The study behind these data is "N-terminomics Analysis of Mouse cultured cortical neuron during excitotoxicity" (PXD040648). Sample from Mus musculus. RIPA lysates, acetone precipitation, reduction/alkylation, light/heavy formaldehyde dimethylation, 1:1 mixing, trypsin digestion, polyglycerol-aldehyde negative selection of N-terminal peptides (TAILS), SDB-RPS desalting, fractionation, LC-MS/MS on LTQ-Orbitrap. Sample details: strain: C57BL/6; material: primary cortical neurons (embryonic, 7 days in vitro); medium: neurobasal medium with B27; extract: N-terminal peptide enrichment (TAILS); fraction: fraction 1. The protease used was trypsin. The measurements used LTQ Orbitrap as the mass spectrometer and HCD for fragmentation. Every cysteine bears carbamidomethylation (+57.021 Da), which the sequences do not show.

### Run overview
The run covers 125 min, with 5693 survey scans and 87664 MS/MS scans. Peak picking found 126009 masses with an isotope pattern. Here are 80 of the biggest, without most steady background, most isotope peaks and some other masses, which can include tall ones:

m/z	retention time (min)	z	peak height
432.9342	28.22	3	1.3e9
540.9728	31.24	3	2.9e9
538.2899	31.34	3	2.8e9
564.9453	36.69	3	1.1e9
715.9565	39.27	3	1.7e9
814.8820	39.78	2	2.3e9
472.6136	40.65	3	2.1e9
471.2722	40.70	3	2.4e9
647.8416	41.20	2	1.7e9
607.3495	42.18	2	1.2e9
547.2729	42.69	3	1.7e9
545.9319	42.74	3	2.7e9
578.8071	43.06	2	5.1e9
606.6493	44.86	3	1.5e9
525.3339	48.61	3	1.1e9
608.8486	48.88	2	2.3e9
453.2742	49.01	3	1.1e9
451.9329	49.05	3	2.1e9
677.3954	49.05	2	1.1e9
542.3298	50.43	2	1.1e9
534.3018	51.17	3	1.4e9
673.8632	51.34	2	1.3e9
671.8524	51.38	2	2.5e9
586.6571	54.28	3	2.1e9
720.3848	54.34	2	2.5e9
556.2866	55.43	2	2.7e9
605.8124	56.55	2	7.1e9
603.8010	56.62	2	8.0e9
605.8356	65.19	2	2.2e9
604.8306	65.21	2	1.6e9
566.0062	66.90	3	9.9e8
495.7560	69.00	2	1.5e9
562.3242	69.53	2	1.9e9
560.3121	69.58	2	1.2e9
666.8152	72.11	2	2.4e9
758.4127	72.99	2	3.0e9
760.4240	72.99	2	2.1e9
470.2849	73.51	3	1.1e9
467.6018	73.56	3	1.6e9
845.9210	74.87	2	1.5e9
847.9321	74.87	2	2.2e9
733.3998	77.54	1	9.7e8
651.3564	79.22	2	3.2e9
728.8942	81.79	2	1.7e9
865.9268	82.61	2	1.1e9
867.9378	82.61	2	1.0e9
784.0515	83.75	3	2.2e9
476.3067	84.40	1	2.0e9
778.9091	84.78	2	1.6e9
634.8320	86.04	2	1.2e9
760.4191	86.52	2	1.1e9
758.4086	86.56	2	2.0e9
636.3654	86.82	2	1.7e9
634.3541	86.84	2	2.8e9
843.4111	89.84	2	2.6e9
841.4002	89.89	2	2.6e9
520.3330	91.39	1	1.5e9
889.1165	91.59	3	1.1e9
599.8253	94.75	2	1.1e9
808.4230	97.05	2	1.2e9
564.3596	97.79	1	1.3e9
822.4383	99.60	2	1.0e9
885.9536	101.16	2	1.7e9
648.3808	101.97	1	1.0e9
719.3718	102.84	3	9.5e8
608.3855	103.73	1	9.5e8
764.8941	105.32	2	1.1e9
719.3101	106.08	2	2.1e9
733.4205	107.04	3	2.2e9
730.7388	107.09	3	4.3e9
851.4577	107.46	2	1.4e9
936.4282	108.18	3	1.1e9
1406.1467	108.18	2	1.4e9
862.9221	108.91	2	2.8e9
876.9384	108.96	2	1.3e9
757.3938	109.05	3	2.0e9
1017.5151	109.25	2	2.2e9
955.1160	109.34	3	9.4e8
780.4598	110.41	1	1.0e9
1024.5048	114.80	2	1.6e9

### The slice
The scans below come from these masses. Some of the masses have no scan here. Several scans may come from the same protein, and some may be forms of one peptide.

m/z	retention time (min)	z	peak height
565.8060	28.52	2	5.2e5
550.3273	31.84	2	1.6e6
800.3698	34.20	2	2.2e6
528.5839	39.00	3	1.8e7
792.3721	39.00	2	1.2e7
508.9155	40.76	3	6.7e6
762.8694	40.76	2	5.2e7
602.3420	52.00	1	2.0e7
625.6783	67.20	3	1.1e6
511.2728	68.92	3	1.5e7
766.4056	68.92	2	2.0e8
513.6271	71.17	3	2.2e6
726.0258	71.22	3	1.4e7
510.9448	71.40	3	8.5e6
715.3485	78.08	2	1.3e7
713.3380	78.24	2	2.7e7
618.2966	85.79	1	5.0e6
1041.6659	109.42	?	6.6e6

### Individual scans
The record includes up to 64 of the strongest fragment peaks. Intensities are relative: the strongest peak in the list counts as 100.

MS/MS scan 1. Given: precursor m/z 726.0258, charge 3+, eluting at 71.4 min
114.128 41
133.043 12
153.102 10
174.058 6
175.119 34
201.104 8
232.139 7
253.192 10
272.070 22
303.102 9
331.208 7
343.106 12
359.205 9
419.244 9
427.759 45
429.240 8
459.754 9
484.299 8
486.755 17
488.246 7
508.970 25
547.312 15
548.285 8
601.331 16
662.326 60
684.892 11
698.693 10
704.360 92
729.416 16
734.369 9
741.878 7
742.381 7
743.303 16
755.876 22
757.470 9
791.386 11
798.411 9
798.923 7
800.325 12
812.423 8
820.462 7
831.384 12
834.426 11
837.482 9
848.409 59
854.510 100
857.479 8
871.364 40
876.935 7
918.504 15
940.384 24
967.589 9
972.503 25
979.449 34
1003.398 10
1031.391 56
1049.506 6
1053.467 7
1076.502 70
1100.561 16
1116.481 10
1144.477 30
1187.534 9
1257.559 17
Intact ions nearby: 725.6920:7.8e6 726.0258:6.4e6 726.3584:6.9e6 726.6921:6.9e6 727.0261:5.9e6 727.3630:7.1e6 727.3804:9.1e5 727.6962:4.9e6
Assignments: 175.12 y1 +R; 419.24 y3 +MI; 548.29 y4 +E; 734.37 y5 +W; 791.39 y6 +G; 848.41 y7 +G; 979.45 y8 +M; 1076.50 y9 +P; 729.42 b6; 857.48 b7 +Q; 429.24 b7^2+; 972.50 b8 +D; 486.76 b8^2+; 1100.56 b9 +Q; 831.38 y7-NH3; 1187.53 y10-NH3; 114.13 a1
Candidate sequences:
1. [Dimethyl]-LK[Dimethyl]NTSEQDQPMGGWEMIR | probable, 90%
Protein: Lamin-B1 (Lmnb1, P14733)

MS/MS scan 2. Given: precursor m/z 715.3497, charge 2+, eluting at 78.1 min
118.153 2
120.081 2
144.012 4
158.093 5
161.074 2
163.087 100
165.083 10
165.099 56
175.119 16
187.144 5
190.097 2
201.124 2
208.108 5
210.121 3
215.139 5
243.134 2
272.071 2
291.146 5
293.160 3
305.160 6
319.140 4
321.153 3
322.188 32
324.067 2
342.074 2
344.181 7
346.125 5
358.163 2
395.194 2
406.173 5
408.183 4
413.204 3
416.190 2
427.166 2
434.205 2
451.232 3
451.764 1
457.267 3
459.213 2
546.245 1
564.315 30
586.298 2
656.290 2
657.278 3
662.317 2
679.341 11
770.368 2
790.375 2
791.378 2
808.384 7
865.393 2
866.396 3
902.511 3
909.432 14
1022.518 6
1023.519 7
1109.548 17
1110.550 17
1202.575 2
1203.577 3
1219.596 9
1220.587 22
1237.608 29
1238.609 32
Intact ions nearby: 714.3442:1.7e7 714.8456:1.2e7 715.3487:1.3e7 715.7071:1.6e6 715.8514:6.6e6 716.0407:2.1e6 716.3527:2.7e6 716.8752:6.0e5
Assignments: 175.12 y1 +R; 322.19 y2 +F; 451.23 y3 +E; 564.32 y4 +L; 679.34 y5 +D; 808.38 y6 +E; 909.43 y7 +T; 1022.52 y8 +L; 1109.55 y9 +S; 1237.61 y10 +Q; 321.15 b2 +[Dimethyl:2H(4)]-CQ; 408.18 b3 +S; 158.09 y1-NH3; 305.16 y2-NH3; 434.21 y3-NH3; 662.32 y5-NH3; 790.38 y6-H2O; 1219.60 y10-H2O; 1220.59 y10-NH3; 165.10 a1; 293.16 a2; 187.14 internal LT-CO; 201.12 internal SL; 215.14 internal LT; 243.13 internal LE; 344.18 internal LTE; 346.13 internal TED; 358.16 internal EDL; 120.08 imm. F; 1023.52 y8 isotope; 1110.55 y9 isotope; 1238.61 y10 isotope
Candidate sequences:
1. [Dimethyl:2H(4)]-CQSLTEDLEFR | probable, 90%
Protein: Lamin-B1 (Lmnb1, P14733)

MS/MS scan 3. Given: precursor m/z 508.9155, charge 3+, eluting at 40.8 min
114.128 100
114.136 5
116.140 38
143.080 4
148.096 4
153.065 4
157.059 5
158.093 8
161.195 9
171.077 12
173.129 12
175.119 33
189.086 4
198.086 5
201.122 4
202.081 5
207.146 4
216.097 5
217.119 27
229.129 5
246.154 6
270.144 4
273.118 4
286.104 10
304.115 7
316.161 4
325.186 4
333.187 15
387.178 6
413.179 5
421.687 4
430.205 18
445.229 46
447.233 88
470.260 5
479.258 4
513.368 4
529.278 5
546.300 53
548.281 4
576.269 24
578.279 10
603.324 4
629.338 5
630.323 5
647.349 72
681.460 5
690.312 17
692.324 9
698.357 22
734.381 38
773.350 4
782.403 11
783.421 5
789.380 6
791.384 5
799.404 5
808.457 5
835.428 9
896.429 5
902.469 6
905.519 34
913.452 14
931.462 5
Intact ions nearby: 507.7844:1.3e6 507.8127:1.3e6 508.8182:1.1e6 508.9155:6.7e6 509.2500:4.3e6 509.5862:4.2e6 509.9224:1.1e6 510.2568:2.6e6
Assignments: 175.12 y1 +R; 246.15 y2 +A; 333.19 y3 +S; 447.23 y4 +N; 546.30 y5 +V; 647.35 y6 +T; 734.38 y7 +S; 835.43 y8 +T; 445.23 b4; 576.27 b5 +M; 690.31 b6 +N; 158.09 y1-NH3; 229.13 y2-NH3; 316.16 y3-NH3; 430.21 y4-NH3; 529.28 y5-NH3; 629.34 y6-H2O; 630.32 y6-NH3; 931.46 y9-H2O; 773.35 b7-H2O; 114.13 a1; 171.08 internal TS-H2O; 173.13 internal TV-CO; 189.09 internal TS; 198.09 internal NT-H2O; 201.12 internal TV; 202.08 internal NS; 216.10 internal NT; 273.12 internal NSA; 286.10 internal SSE-H2O; 304.12 internal SSE
Candidate sequences:
1. [Dimethyl]-LSSEMNTSTVNSAR | probable, 90%
Protein: Lamin-B1 (Lmnb1, P14733)

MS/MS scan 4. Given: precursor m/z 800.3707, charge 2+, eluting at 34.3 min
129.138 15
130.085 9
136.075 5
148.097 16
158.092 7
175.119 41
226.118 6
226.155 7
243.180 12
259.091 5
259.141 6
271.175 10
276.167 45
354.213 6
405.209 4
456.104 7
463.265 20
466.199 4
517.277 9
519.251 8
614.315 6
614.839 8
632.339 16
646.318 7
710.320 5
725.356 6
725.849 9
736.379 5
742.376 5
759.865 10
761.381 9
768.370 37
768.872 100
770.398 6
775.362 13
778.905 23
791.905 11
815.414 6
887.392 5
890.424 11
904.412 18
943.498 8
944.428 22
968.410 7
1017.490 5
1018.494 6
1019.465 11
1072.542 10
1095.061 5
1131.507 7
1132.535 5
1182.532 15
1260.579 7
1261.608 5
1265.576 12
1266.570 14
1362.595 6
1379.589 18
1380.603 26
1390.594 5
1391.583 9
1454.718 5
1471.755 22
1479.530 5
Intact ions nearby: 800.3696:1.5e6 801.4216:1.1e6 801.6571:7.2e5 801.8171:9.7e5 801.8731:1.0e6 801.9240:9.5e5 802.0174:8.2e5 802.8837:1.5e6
Assignments: 175.12 y1 +R; 276.17 y2 +T; 405.21 y3 +E; 519.25 y4 +N; 632.34 y5 +I; 761.38 y6 +E; 890.42 y7 +E; 1019.47 y8 +E; 1182.53 y9 +Y; 271.18 b2 +[Dimethyl]-KN; 710.32 b5 +M[Oxidation]YE; 968.41 b7 +EE; 158.09 y1-NH3; 259.14 y2-NH3; 354.21 b3-CH4SO; 517.28 b4-CH4SO; 646.32 b5-CH4SO; 775.36 b6-CH4SO; 904.41 b7-CH4SO; 1017.49 b8-CH4SO; 1260.58 b10-CH4SO; 129.14 a1; 243.18 a2; 768.37 prec-CH4SO^2+; 136.08 imm. Y; 1018.49 b8-CH4SO isotope
Candidate sequences:
1. [Dimethyl]-KNM[Oxidation]YEEEINETR | favoured, 70%
2. K[Dimethyl]NM[Oxidation]YEEEINETR | outside chance, 20%
Too few site-determining ions to place the modification firmly.
Protein: Lamin-B1 (Lmnb1, P14733)

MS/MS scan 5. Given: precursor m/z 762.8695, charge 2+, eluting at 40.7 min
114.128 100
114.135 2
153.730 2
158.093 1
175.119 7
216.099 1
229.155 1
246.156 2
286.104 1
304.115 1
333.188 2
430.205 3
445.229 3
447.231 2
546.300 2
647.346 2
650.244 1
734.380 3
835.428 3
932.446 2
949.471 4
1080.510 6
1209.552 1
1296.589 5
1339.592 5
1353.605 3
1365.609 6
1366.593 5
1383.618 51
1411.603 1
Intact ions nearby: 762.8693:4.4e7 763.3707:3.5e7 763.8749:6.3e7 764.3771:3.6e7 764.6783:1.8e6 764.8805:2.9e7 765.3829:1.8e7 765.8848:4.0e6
Same neutral mass as scan 3, at another charge and at about the same time. Shared peaks include scan 3's y1, y2, y3, y4, y5, y6, y7 and y8.
Assignments: 175.12 y1 +R; 246.16 y2 +A; 333.19 y3 +S; 447.23 y4 +N; 546.30 y5 +V; 647.35 y6 +T; 734.38 y7 +S; 835.43 y8 +T; 949.47 y9 +N; 1080.51 y10 +M; 1209.55 y11 +E; 1296.59 y12 +S; 1383.62 y13 +S; 229.16 b2 +[Dimethyl]-LS; 445.23 b4 +SE; 158.09 y1-NH3; 430.21 y4-NH3; 932.45 y9-NH3; 1365.61 y13-H2O; 1366.59 y13-NH3; 114.13 a1; 216.10 internal NT; 286.10 internal SSE-H2O; 304.12 internal SSE
Candidate sequences:
1. [Dimethyl]-LSSEMNTSTVNSAR | probable, 90%
Protein: Lamin-B1 (Lmnb1, P14733)

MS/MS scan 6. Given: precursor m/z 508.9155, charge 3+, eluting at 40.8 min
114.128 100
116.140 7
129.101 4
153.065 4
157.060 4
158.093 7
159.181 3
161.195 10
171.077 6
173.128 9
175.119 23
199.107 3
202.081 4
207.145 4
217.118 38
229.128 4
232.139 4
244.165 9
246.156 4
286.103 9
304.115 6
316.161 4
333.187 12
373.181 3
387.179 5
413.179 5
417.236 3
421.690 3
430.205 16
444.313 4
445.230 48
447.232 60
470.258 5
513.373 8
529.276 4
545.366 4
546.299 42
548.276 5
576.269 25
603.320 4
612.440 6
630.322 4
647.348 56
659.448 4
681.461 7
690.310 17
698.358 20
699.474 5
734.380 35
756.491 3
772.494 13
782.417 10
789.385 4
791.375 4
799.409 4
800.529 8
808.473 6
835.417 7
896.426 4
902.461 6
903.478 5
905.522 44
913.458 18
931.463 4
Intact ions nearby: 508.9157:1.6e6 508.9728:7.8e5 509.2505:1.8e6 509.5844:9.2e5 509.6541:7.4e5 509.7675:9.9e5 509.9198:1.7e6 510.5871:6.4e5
Same precursor as scan 3 and at about the same time. Shared peaks include scan 3's y1, y2, y3, y4, y5, y6, y7 and y8.
Assignments: 175.12 y1 +R; 246.16 y2 +A; 333.19 y3 +S; 447.23 y4 +N; 546.30 y5 +V; 647.35 y6 +T; 734.38 y7 +S; 835.42 y8 +T; 445.23 b4; 576.27 b5 +M; 690.31 b6 +N; 158.09 y1-NH3; 229.13 y2-NH3; 316.16 y3-NH3; 430.21 y4-NH3; 529.28 y5-NH3; 630.32 y6-NH3; 931.46 y9-H2O; 114.13 a1; 417.24 a4; 548.28 a5; 202.08 internal NS; 286.10 internal SSE-H2O; 304.12 internal SSE
Candidate sequences:
1. [Dimethyl]-LSSEMNTSTVNSAR | probable, 90%
Protein: Lamin-B1 (Lmnb1, P14733)

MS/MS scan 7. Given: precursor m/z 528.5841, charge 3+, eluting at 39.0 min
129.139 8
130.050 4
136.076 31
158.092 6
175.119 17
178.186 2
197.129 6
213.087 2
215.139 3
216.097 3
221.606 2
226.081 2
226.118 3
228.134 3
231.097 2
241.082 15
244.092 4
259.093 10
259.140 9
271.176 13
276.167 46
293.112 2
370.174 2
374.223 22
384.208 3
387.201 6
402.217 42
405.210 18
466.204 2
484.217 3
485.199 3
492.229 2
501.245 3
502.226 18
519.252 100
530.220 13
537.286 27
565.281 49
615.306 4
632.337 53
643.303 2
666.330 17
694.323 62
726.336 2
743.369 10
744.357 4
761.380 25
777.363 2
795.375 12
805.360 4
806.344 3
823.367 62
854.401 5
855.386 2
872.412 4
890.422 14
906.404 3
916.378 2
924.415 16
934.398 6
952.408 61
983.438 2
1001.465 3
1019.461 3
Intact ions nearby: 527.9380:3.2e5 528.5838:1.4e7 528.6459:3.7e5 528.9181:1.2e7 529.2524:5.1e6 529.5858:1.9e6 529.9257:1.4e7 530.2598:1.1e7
Assignments: 175.12 y1 +R; 276.17 y2 +T; 405.21 y3 +E; 519.25 y4 +N; 632.34 y5 +I; 761.38 y6 +E; 890.42 y7 +E; 1019.46 y8 +E; 271.18 b2 +K[Dimethyl]N; 402.22 b3 +M; 565.28 b4 +Y; 694.32 b5 +E; 823.37 b6 +E; 952.41 b7 +E; 158.09 y1-NH3; 259.14 y2-NH3; 387.20 y3-H2O; 501.25 y4-H2O; 502.23 y4-NH3; 615.31 y5-NH3; 743.37 y6-H2O; 744.36 y6-NH3; 872.41 y7-H2O; 384.21 b3-H2O; 805.36 b6-H2O; 806.34 b6-NH3; 934.40 b7-H2O; 129.14 a1; 374.22 a3; 537.29 a4; 666.33 a5; 795.38 a6; 924.42 a7; 213.09 internal ET-H2O; 216.10 internal NE-CO; 226.08 internal NE-H2O; 228.13 internal IN; 231.10 internal ET; 241.08 internal EE-H2O; 244.09 internal NE; 259.09 internal EE; 293.11 internal YE; 136.08 imm. Y
Candidate sequences:
1. K[Dimethyl]NMYEEEINETR | probable, 85%
2. another sequence or form | outside chance, 15%
Protein: Lamin-B1 (Lmnb1, P14733)

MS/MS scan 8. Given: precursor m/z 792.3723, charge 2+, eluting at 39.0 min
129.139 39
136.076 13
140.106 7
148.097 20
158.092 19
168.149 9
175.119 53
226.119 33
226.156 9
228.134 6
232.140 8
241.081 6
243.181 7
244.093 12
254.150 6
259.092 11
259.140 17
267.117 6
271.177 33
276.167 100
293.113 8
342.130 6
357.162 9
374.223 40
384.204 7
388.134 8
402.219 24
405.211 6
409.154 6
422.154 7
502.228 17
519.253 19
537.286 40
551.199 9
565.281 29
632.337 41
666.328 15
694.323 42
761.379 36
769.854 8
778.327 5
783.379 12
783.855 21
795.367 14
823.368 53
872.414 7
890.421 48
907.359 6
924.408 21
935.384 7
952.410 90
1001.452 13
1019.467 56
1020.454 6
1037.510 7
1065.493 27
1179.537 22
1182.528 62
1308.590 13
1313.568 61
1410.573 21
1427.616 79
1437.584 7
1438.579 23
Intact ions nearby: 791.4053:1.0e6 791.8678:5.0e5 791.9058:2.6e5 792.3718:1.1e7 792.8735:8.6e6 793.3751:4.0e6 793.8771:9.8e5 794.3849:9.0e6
Same neutral mass as scan 7, at another charge and at about the same time. The peaks in common include scan 7's y1, y2, y3, y4, y5, y6, y7 and y8.
Assignments: 175.12 y1 +R; 276.17 y2 +T; 405.21 y3 +E; 519.25 y4 +N; 632.34 y5 +I; 761.38 y6 +E; 890.42 y7 +E; 1019.47 y8 +E; 1182.53 y9 +Y; 1313.57 y10 +M; 1427.62 y11 +N; 271.18 b2 +K[Dimethyl]N; 402.22 b3 +M; 565.28 b4 +Y; 694.32 b5 +E; 823.37 b6 +E; 952.41 b7 +E; 1065.49 b8 +I; 1179.54 b9 +N; 1308.59 b10 +E; 158.09 y1-NH3; 259.14 y2-NH3; 502.23 y4-NH3; 872.41 y7-H2O; 1001.45 y8-H2O; 1410.57 y11-NH3; 254.15 b2-NH3; 384.20 b3-H2O; 935.38 b7-NH3; 129.14 a1; 243.18 a2; 374.22 a3; 537.29 a4; 666.33 a5; 795.37 a6; 783.86 prec-NH3^2+; 228.13 internal IN; 241.08 internal EE-H2O; 244.09 internal NE; 259.09 internal EE; 293.11 internal YE; 388.13 internal EEE; 409.15 internal NMY; 422.15 internal YEE; 551.20 internal YEEE; 136.08 imm. Y
Candidate sequences:
1. K[Dimethyl]NMYEEEINETR | favoured, 65%
2. [Dimethyl]-KNMYEEEINETR | outside chance, 25%
Too few site-determining ions to place the modification firmly.
Protein: Lamin-B1 (Lmnb1, P14733)

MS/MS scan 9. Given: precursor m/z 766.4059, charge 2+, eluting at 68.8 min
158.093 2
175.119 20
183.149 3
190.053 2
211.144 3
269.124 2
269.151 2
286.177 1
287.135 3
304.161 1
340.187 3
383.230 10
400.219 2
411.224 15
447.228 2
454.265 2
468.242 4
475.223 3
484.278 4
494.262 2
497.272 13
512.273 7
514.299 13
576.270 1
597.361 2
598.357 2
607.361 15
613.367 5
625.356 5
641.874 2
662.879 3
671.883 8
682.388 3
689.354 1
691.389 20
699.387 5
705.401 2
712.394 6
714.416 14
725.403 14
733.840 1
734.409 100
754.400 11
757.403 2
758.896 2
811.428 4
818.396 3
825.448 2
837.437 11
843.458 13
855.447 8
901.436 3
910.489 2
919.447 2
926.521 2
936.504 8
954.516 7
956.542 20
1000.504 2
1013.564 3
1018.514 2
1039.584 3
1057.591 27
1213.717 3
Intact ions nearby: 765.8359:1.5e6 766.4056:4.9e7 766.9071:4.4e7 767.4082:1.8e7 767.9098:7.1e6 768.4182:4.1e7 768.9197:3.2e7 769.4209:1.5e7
Assignments: 175.12 y1 +R; 304.16 y2 +E; 514.30 y4 +PL; 613.37 y5 +V; 714.42 y6 +T; 843.46 y7 +E; 956.54 y8 +L; 1057.59 y9 +T; 475.22 b3 +M[Oxidation]EK[Butyryl]; 576.27 b4 +T; 689.35 b5 +L; 818.40 b6 +E; 919.45 b7 +T; 1018.51 b8 +V; 158.09 y1-NH3; 287.14 y2-NH3; 400.22 y3-NH3; 497.27 y4-NH3; 825.45 y7-H2O; 1039.58 y9-H2O; 411.22 b3-CH4SO; 512.27 b4-CH4SO; 625.36 b5-CH4SO; 754.40 b6-CH4SO; 855.45 b7-CH4SO; 901.44 b7-H2O; 954.52 b8-CH4SO; 1000.50 b8-H2O; 447.23 a3; 734.41 prec-CH4SO^2+; 757.40 prec-H2O^2+; 340.19 internal PLE
Candidate sequences:
1. M[Oxidation]EK[Butyryl]TLETVPLER | probable, 90%
Protein: Heterogeneous nuclear ribonucleoproteins A2/B1 (Hnrnpa2b1, O88569)

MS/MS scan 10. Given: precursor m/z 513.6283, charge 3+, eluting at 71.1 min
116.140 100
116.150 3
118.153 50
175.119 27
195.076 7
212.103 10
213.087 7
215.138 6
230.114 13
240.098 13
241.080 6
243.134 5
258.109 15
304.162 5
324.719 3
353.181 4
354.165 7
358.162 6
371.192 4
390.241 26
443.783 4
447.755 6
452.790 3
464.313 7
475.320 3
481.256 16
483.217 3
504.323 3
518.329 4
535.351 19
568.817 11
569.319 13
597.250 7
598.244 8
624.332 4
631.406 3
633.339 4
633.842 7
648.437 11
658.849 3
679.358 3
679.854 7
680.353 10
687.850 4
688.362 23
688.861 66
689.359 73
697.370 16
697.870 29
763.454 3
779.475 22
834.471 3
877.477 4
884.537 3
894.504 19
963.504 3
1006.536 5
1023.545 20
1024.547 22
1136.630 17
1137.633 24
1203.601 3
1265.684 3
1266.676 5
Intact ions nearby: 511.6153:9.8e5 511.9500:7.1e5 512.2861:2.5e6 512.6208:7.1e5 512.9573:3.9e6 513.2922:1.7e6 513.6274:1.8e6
Assignments: 175.12 y1 +R; 304.16 y2 +E; 464.31 y3 +K[Dimethyl:2H(4)]; 535.35 y4 +A; 648.44 y5 +L; 324.72 y5^2+; 779.48 y6 +M; 390.24 y6^2+; 894.50 y7 +D; 447.76 y7^2+; 1023.55 y8 +E; 1136.63 y9 +L; 568.82 y9^2+; 1265.68 y10 +E; 633.34 y10^2+; 697.37 y11^2+ +Q; 518.33 y4-NH3; 631.41 y5-NH3; 877.48 y7-NH3; 624.33 y10-H2O^2+; 688.36 y11-H2O^2+; 688.86 y11-NH3^2+; 118.15 a1; 215.14 internal EL-CO; 230.11 internal QE-CO; 240.10 internal QE-H2O; 243.13 internal EL; 258.11 internal QE; 353.18 internal QEL-H2O; 358.16 internal LED; 371.19 internal QEL; 569.32 y9^2+ isotope; 689.36 y11-NH3^2+ isotope; 1024.55 y8 isotope; 1137.63 y9 isotope; 1266.68 y10 isotope
Candidate sequences:
1. [Dimethyl:2H(4)]-IQELEDMLAK[Dimethyl:2H(4)]ER | probable, 90%
Protein: Lamin-B1 (Lmnb1, P14733)

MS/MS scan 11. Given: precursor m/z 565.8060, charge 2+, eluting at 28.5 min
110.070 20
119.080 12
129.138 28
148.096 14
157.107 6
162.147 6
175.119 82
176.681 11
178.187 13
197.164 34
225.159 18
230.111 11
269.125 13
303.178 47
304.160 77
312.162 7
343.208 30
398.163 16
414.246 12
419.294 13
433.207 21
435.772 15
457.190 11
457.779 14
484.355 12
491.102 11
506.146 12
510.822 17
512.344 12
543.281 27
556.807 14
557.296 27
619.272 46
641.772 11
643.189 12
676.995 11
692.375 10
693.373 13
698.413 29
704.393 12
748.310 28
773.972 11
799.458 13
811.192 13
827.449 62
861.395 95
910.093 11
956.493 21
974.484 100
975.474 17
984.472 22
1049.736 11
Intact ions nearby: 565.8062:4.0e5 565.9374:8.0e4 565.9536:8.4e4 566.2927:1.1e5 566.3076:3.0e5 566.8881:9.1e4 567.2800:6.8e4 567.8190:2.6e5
Assignments: 175.12 y1 +R; 304.16 y2 +E; 433.21 y3 +E; 619.27 y5 +GE; 748.31 y6 +E; 861.40 y7 +L; 974.48 y8 +L; 512.34 b4; 698.41 b6 +GE; 827.45 b7 +E; 956.49 b8 +E; 157.11 y1-H2O; 129.14 a1; 799.46 a7; 556.81 prec-H2O^2+; 557.30 prec-NH3^2+
Candidate sequences:
1. [Dimethyl]-KLLEGEEER | favoured, 70%
2. K[Dimethyl]LLEGEEER | outside chance, 20%
Too few site-determining ions to place the modification firmly.
Protein: Lamin-B1 (Lmnb1, P14733) (or a close relative)

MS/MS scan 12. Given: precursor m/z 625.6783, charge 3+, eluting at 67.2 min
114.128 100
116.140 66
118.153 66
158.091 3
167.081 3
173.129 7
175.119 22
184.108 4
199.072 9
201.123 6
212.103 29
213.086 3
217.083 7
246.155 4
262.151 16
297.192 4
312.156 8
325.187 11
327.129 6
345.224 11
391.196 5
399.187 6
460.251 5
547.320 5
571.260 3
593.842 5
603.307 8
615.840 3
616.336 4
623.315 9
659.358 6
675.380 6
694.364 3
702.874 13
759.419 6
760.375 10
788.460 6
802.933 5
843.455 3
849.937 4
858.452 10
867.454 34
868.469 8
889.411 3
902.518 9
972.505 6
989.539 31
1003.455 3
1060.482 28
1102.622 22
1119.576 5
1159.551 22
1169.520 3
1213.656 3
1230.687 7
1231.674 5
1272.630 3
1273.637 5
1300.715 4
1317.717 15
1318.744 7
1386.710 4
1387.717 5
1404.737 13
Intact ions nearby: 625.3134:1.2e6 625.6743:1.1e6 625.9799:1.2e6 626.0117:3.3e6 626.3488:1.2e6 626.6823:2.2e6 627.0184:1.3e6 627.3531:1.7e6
Assignments: 175.12 y1 +R; 262.15 y2 +S; 391.20 y3 +E; 547.32 y4 +K[Dimethyl]; 675.38 y5 +Q; 788.46 y6 +L; 902.52 y7 +N; 989.54 y8 +S; 1102.62 y9 +L; 1230.69 y10 +Q; 615.84 y10^2+; 1317.72 y11 +S; 659.36 y11^2+; 1404.74 y12 +S; 702.87 y12^2+; 759.42 y13^2+ +L; 802.93 y14^2+ +S; 867.45 y15^2+ +E; 158.09 y1-NH3; 972.51 y8-NH3; 1213.66 y10-NH3; 1387.72 y12-NH3; 694.36 y12-NH3^2+; 858.45 y15-H2O^2+; 868.47 b8-H2O; 114.13 a1; 173.13 internal SL-CO; 199.07 internal ES-H2O; 201.12 internal SL; 217.08 internal ES; 616.34 y10^2+ isotope
Candidate sequences:
1. [Dimethyl]-IESLSSQLSNLQK[Dimethyl]ESR | probable, 90%
Protein: Lamin-B1 (Lmnb1, P14733)

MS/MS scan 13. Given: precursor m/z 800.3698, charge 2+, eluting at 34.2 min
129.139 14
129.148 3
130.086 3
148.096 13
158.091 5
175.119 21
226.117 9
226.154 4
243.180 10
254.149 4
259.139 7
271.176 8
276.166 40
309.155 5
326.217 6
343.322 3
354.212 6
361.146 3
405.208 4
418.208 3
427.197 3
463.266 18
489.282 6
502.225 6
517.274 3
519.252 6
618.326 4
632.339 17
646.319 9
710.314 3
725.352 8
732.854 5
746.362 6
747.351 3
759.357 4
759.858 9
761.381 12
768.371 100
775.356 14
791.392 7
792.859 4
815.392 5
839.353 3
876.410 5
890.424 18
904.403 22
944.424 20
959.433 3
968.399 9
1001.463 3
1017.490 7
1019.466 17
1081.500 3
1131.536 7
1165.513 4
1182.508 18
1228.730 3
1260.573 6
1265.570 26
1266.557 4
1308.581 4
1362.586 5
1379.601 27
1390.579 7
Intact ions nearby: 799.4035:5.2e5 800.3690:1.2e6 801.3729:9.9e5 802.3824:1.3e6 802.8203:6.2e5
Against scan 7, this peptide measures about 15.99 Da heavier. Recurring here: scan 7's y1, y2, y3, y4, y5, y6, y7 and y8. Shifted by that mass: that scan's b3 to 418.21, b5 to 710.31, b6 to 839.35, b7 to 968.40.
Assignments: 175.12 y1 +R; 276.17 y2 +T; 405.21 y3 +E; 519.25 y4 +N; 632.34 y5 +I; 761.38 y6 +E; 890.42 y7 +E; 1019.47 y8 +E; 1182.51 y9 +Y; 271.18 b2 +K[Dimethyl]N; 418.21 b3 +M[Oxidation]; 710.31 b5 +YE; 839.35 b6 +E; 968.40 b7 +E; 1081.50 b8 +I; 158.09 y1-NH3; 259.14 y2-NH3; 502.23 y4-NH3; 1001.46 y8-H2O; 1165.51 y9-NH3; 1265.57 y10-CH4SO; 1379.60 y11-CH4SO; 254.15 b2-NH3; 354.21 b3-CH4SO; 517.27 b4-CH4SO; 646.32 b5-CH4SO; 904.40 b7-CH4SO; 1017.49 b8-CH4SO; 1131.54 b9-CH4SO; 1260.57 b10-CH4SO; 129.14 a1; 243.18 a2; 768.37 prec-CH4SO^2+
Candidate sequences:
1. K[Dimethyl]NM[Oxidation]YEEEINETR | uncertain, 55%
2. [Dimethyl]-KNM[Oxidation]YEEEINETR | outside chance, 30%
Too few site-determining ions to place the modification firmly.
Protein: Lamin-B1 (Lmnb1, P14733)

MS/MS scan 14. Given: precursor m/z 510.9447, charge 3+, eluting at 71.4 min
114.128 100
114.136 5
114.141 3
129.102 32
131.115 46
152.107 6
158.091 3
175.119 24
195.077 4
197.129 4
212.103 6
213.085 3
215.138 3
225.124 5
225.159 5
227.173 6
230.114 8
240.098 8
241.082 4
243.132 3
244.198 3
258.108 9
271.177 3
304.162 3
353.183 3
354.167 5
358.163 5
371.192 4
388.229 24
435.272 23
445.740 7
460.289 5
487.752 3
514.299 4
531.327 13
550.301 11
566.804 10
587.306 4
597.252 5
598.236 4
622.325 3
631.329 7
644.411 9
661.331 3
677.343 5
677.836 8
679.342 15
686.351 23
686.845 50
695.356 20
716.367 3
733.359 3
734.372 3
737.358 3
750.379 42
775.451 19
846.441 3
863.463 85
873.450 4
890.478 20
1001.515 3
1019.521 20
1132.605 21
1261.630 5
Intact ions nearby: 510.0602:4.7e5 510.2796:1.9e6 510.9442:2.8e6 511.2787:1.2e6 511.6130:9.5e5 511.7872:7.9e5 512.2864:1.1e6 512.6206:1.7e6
Assignments: 175.12 y1 +R; 304.16 y2 +E; 460.29 y3 +K[Dimethyl]; 531.33 y4 +A; 644.41 y5 +L; 775.45 y6 +M; 388.23 y6^2+; 890.48 y7 +D; 445.74 y7^2+; 1019.52 y8 +E; 1132.61 y9 +L; 566.80 y9^2+; 631.33 y10^2+ +E; 695.36 y11^2+ +Q; 158.09 y1-NH3; 514.30 y4-NH3; 873.45 y7-NH3; 1001.52 y8-H2O; 622.33 y10-H2O^2+; 686.35 y11-H2O^2+; 686.85 y11-NH3^2+; 114.13 a1; 215.14 internal EL-CO; 225.12 internal EL-H2O; 230.11 internal QE-CO; 240.10 internal QE-H2O; 243.13 internal EL; 258.11 internal QE; 353.18 internal QEL-H2O; 358.16 internal LED; 371.19 internal QEL
Candidate sequences:
1. [Dimethyl]-IQELEDMLAK[Dimethyl]ER | probable, 90%
Protein: Lamin-B1 (Lmnb1, P14733)

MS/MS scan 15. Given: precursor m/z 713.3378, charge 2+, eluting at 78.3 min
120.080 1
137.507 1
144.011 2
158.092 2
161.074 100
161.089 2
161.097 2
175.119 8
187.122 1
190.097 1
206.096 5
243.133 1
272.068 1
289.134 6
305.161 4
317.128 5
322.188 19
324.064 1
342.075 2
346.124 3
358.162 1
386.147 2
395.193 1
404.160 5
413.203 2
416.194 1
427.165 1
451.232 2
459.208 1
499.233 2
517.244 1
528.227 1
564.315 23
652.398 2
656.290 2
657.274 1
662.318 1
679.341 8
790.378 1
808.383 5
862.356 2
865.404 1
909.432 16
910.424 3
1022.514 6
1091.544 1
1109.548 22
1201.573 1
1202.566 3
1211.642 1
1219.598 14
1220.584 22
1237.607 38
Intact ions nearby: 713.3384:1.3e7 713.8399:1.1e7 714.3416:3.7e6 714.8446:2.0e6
Against scan 2, this peptide measures about 4.02 Da lighter. Recurring here: that scan's y3, y4, y5, y6, y7, y8, y9 and y10. Moved by the same mass: that scan's b2 to 317.13, b3 to 404.16.
Assignments: 175.12 y1 +R; 322.19 y2 +F; 451.23 y3 +E; 564.32 y4 +L; 679.34 y5 +D; 808.38 y6 +E; 909.43 y7 +T; 1022.51 y8 +L; 1109.55 y9 +S; 1237.61 y10 +Q; 317.13 b2 +[Dimethyl]-CQ; 404.16 b3 +S; 517.24 b4 +L; 862.36 b7 +TED; 158.09 y1-NH3; 305.16 y2-NH3; 662.32 y5-NH3; 790.38 y6-H2O; 1091.54 y9-H2O; 1219.60 y10-H2O; 1220.58 y10-NH3; 386.15 b3-H2O; 499.23 b4-H2O; 161.07 a1; 289.13 a2; 243.13 internal LE; 346.12 internal TED; 358.16 internal EDL; 459.21 internal LTED; 120.08 imm. F
Candidate sequences:
1. [Dimethyl]-CQSLTEDLEFR | probable, 90%
Protein: Lamin-B1 (Lmnb1, P14733)

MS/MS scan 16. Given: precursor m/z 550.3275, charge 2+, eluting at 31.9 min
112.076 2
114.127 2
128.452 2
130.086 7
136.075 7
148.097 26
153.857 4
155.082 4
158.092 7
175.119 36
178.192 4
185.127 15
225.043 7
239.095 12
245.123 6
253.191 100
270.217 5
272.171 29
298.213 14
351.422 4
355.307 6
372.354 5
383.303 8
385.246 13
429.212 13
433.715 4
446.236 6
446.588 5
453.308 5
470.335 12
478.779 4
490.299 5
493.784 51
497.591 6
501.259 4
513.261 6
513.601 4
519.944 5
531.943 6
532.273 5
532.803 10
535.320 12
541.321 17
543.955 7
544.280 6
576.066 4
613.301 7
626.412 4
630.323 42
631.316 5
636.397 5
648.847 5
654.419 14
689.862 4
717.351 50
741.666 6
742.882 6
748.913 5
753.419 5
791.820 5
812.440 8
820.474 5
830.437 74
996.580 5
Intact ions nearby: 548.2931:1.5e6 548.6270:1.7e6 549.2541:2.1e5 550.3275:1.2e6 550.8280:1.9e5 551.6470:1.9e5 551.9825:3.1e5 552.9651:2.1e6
Assignments: 175.12 y1 +R; 446.24 y4 +PSS; 630.32 y6 +PS; 717.35 y7 +S; 830.44 y8 +L; 493.78 y9^2+ +K[Dimethyl]; 270.22 b2 +LK[Dimethyl]; 383.30 b3 +L; 470.34 b4 +S; 654.42 b6 +PS; 158.09 y1-NH3; 245.12 y2-NH3; 429.21 y4-NH3; 613.30 y6-NH3; 253.19 b2-NH3; 453.31 b4-NH3; 355.31 a3; 541.32 prec-H2O^2+
Candidate sequences:
1. LK[Dimethyl]LSPSPSSR | probable, 90%
Protein: Lamin-B1 (Lmnb1, P14733) (or a close relative)

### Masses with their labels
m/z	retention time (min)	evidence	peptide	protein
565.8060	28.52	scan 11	[Dimethyl]-KLLEGEEER (site uncertain)	Lmnb1 (or a close relative)
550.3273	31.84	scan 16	LK[Dimethyl]LSPSPSSR	Lmnb1 (or a close relative)
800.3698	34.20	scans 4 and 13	[Dimethyl]-KNM[Oxidation]YEEEINETR (site uncertain)	Lmnb1
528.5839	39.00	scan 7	K[Dimethyl]NMYEEEINETR	Lmnb1
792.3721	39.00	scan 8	K[Dimethyl]NMYEEEINETR (site uncertain)	Lmnb1
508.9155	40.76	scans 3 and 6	[Dimethyl]-LSSEMNTSTVNSAR	Lmnb1
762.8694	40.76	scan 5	[Dimethyl]-LSSEMNTSTVNSAR	Lmnb1
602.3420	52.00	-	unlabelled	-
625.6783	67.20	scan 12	[Dimethyl]-IESLSSQLSNLQK[Dimethyl]ESR	Lmnb1
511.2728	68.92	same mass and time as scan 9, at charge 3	M[Oxidation]EK[Butyryl]TLETVPLER	Hnrnpa2b1
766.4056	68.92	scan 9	M[Oxidation]EK[Butyryl]TLETVPLER	Hnrnpa2b1
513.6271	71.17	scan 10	[Dimethyl:2H(4)]-IQELEDMLAK[Dimethyl:2H(4)]ER	Lmnb1
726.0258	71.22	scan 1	[Dimethyl]-LK[Dimethyl]NTSEQDQPMGGWEMIR	Lmnb1
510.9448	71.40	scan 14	[Dimethyl]-IQELEDMLAK[Dimethyl]ER	Lmnb1
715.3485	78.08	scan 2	[Dimethyl:2H(4)]-CQSLTEDLEFR	Lmnb1
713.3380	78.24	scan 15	[Dimethyl]-CQSLTEDLEFR	Lmnb1
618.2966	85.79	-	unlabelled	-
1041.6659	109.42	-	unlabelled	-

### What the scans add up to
- Scans 1, 2, 3, 4, 5, 6, 7, 8, 10, 11, 12, 13, 14, 15 and 16: 8 peptides of Lamin-B1 (Lmnb1, P14733). These scans cover residues 199-221, 278-291, 301-316, 322-333, 380-398 and 457-474 of its 588 residues. 2 of the peptides could also come from a close relative.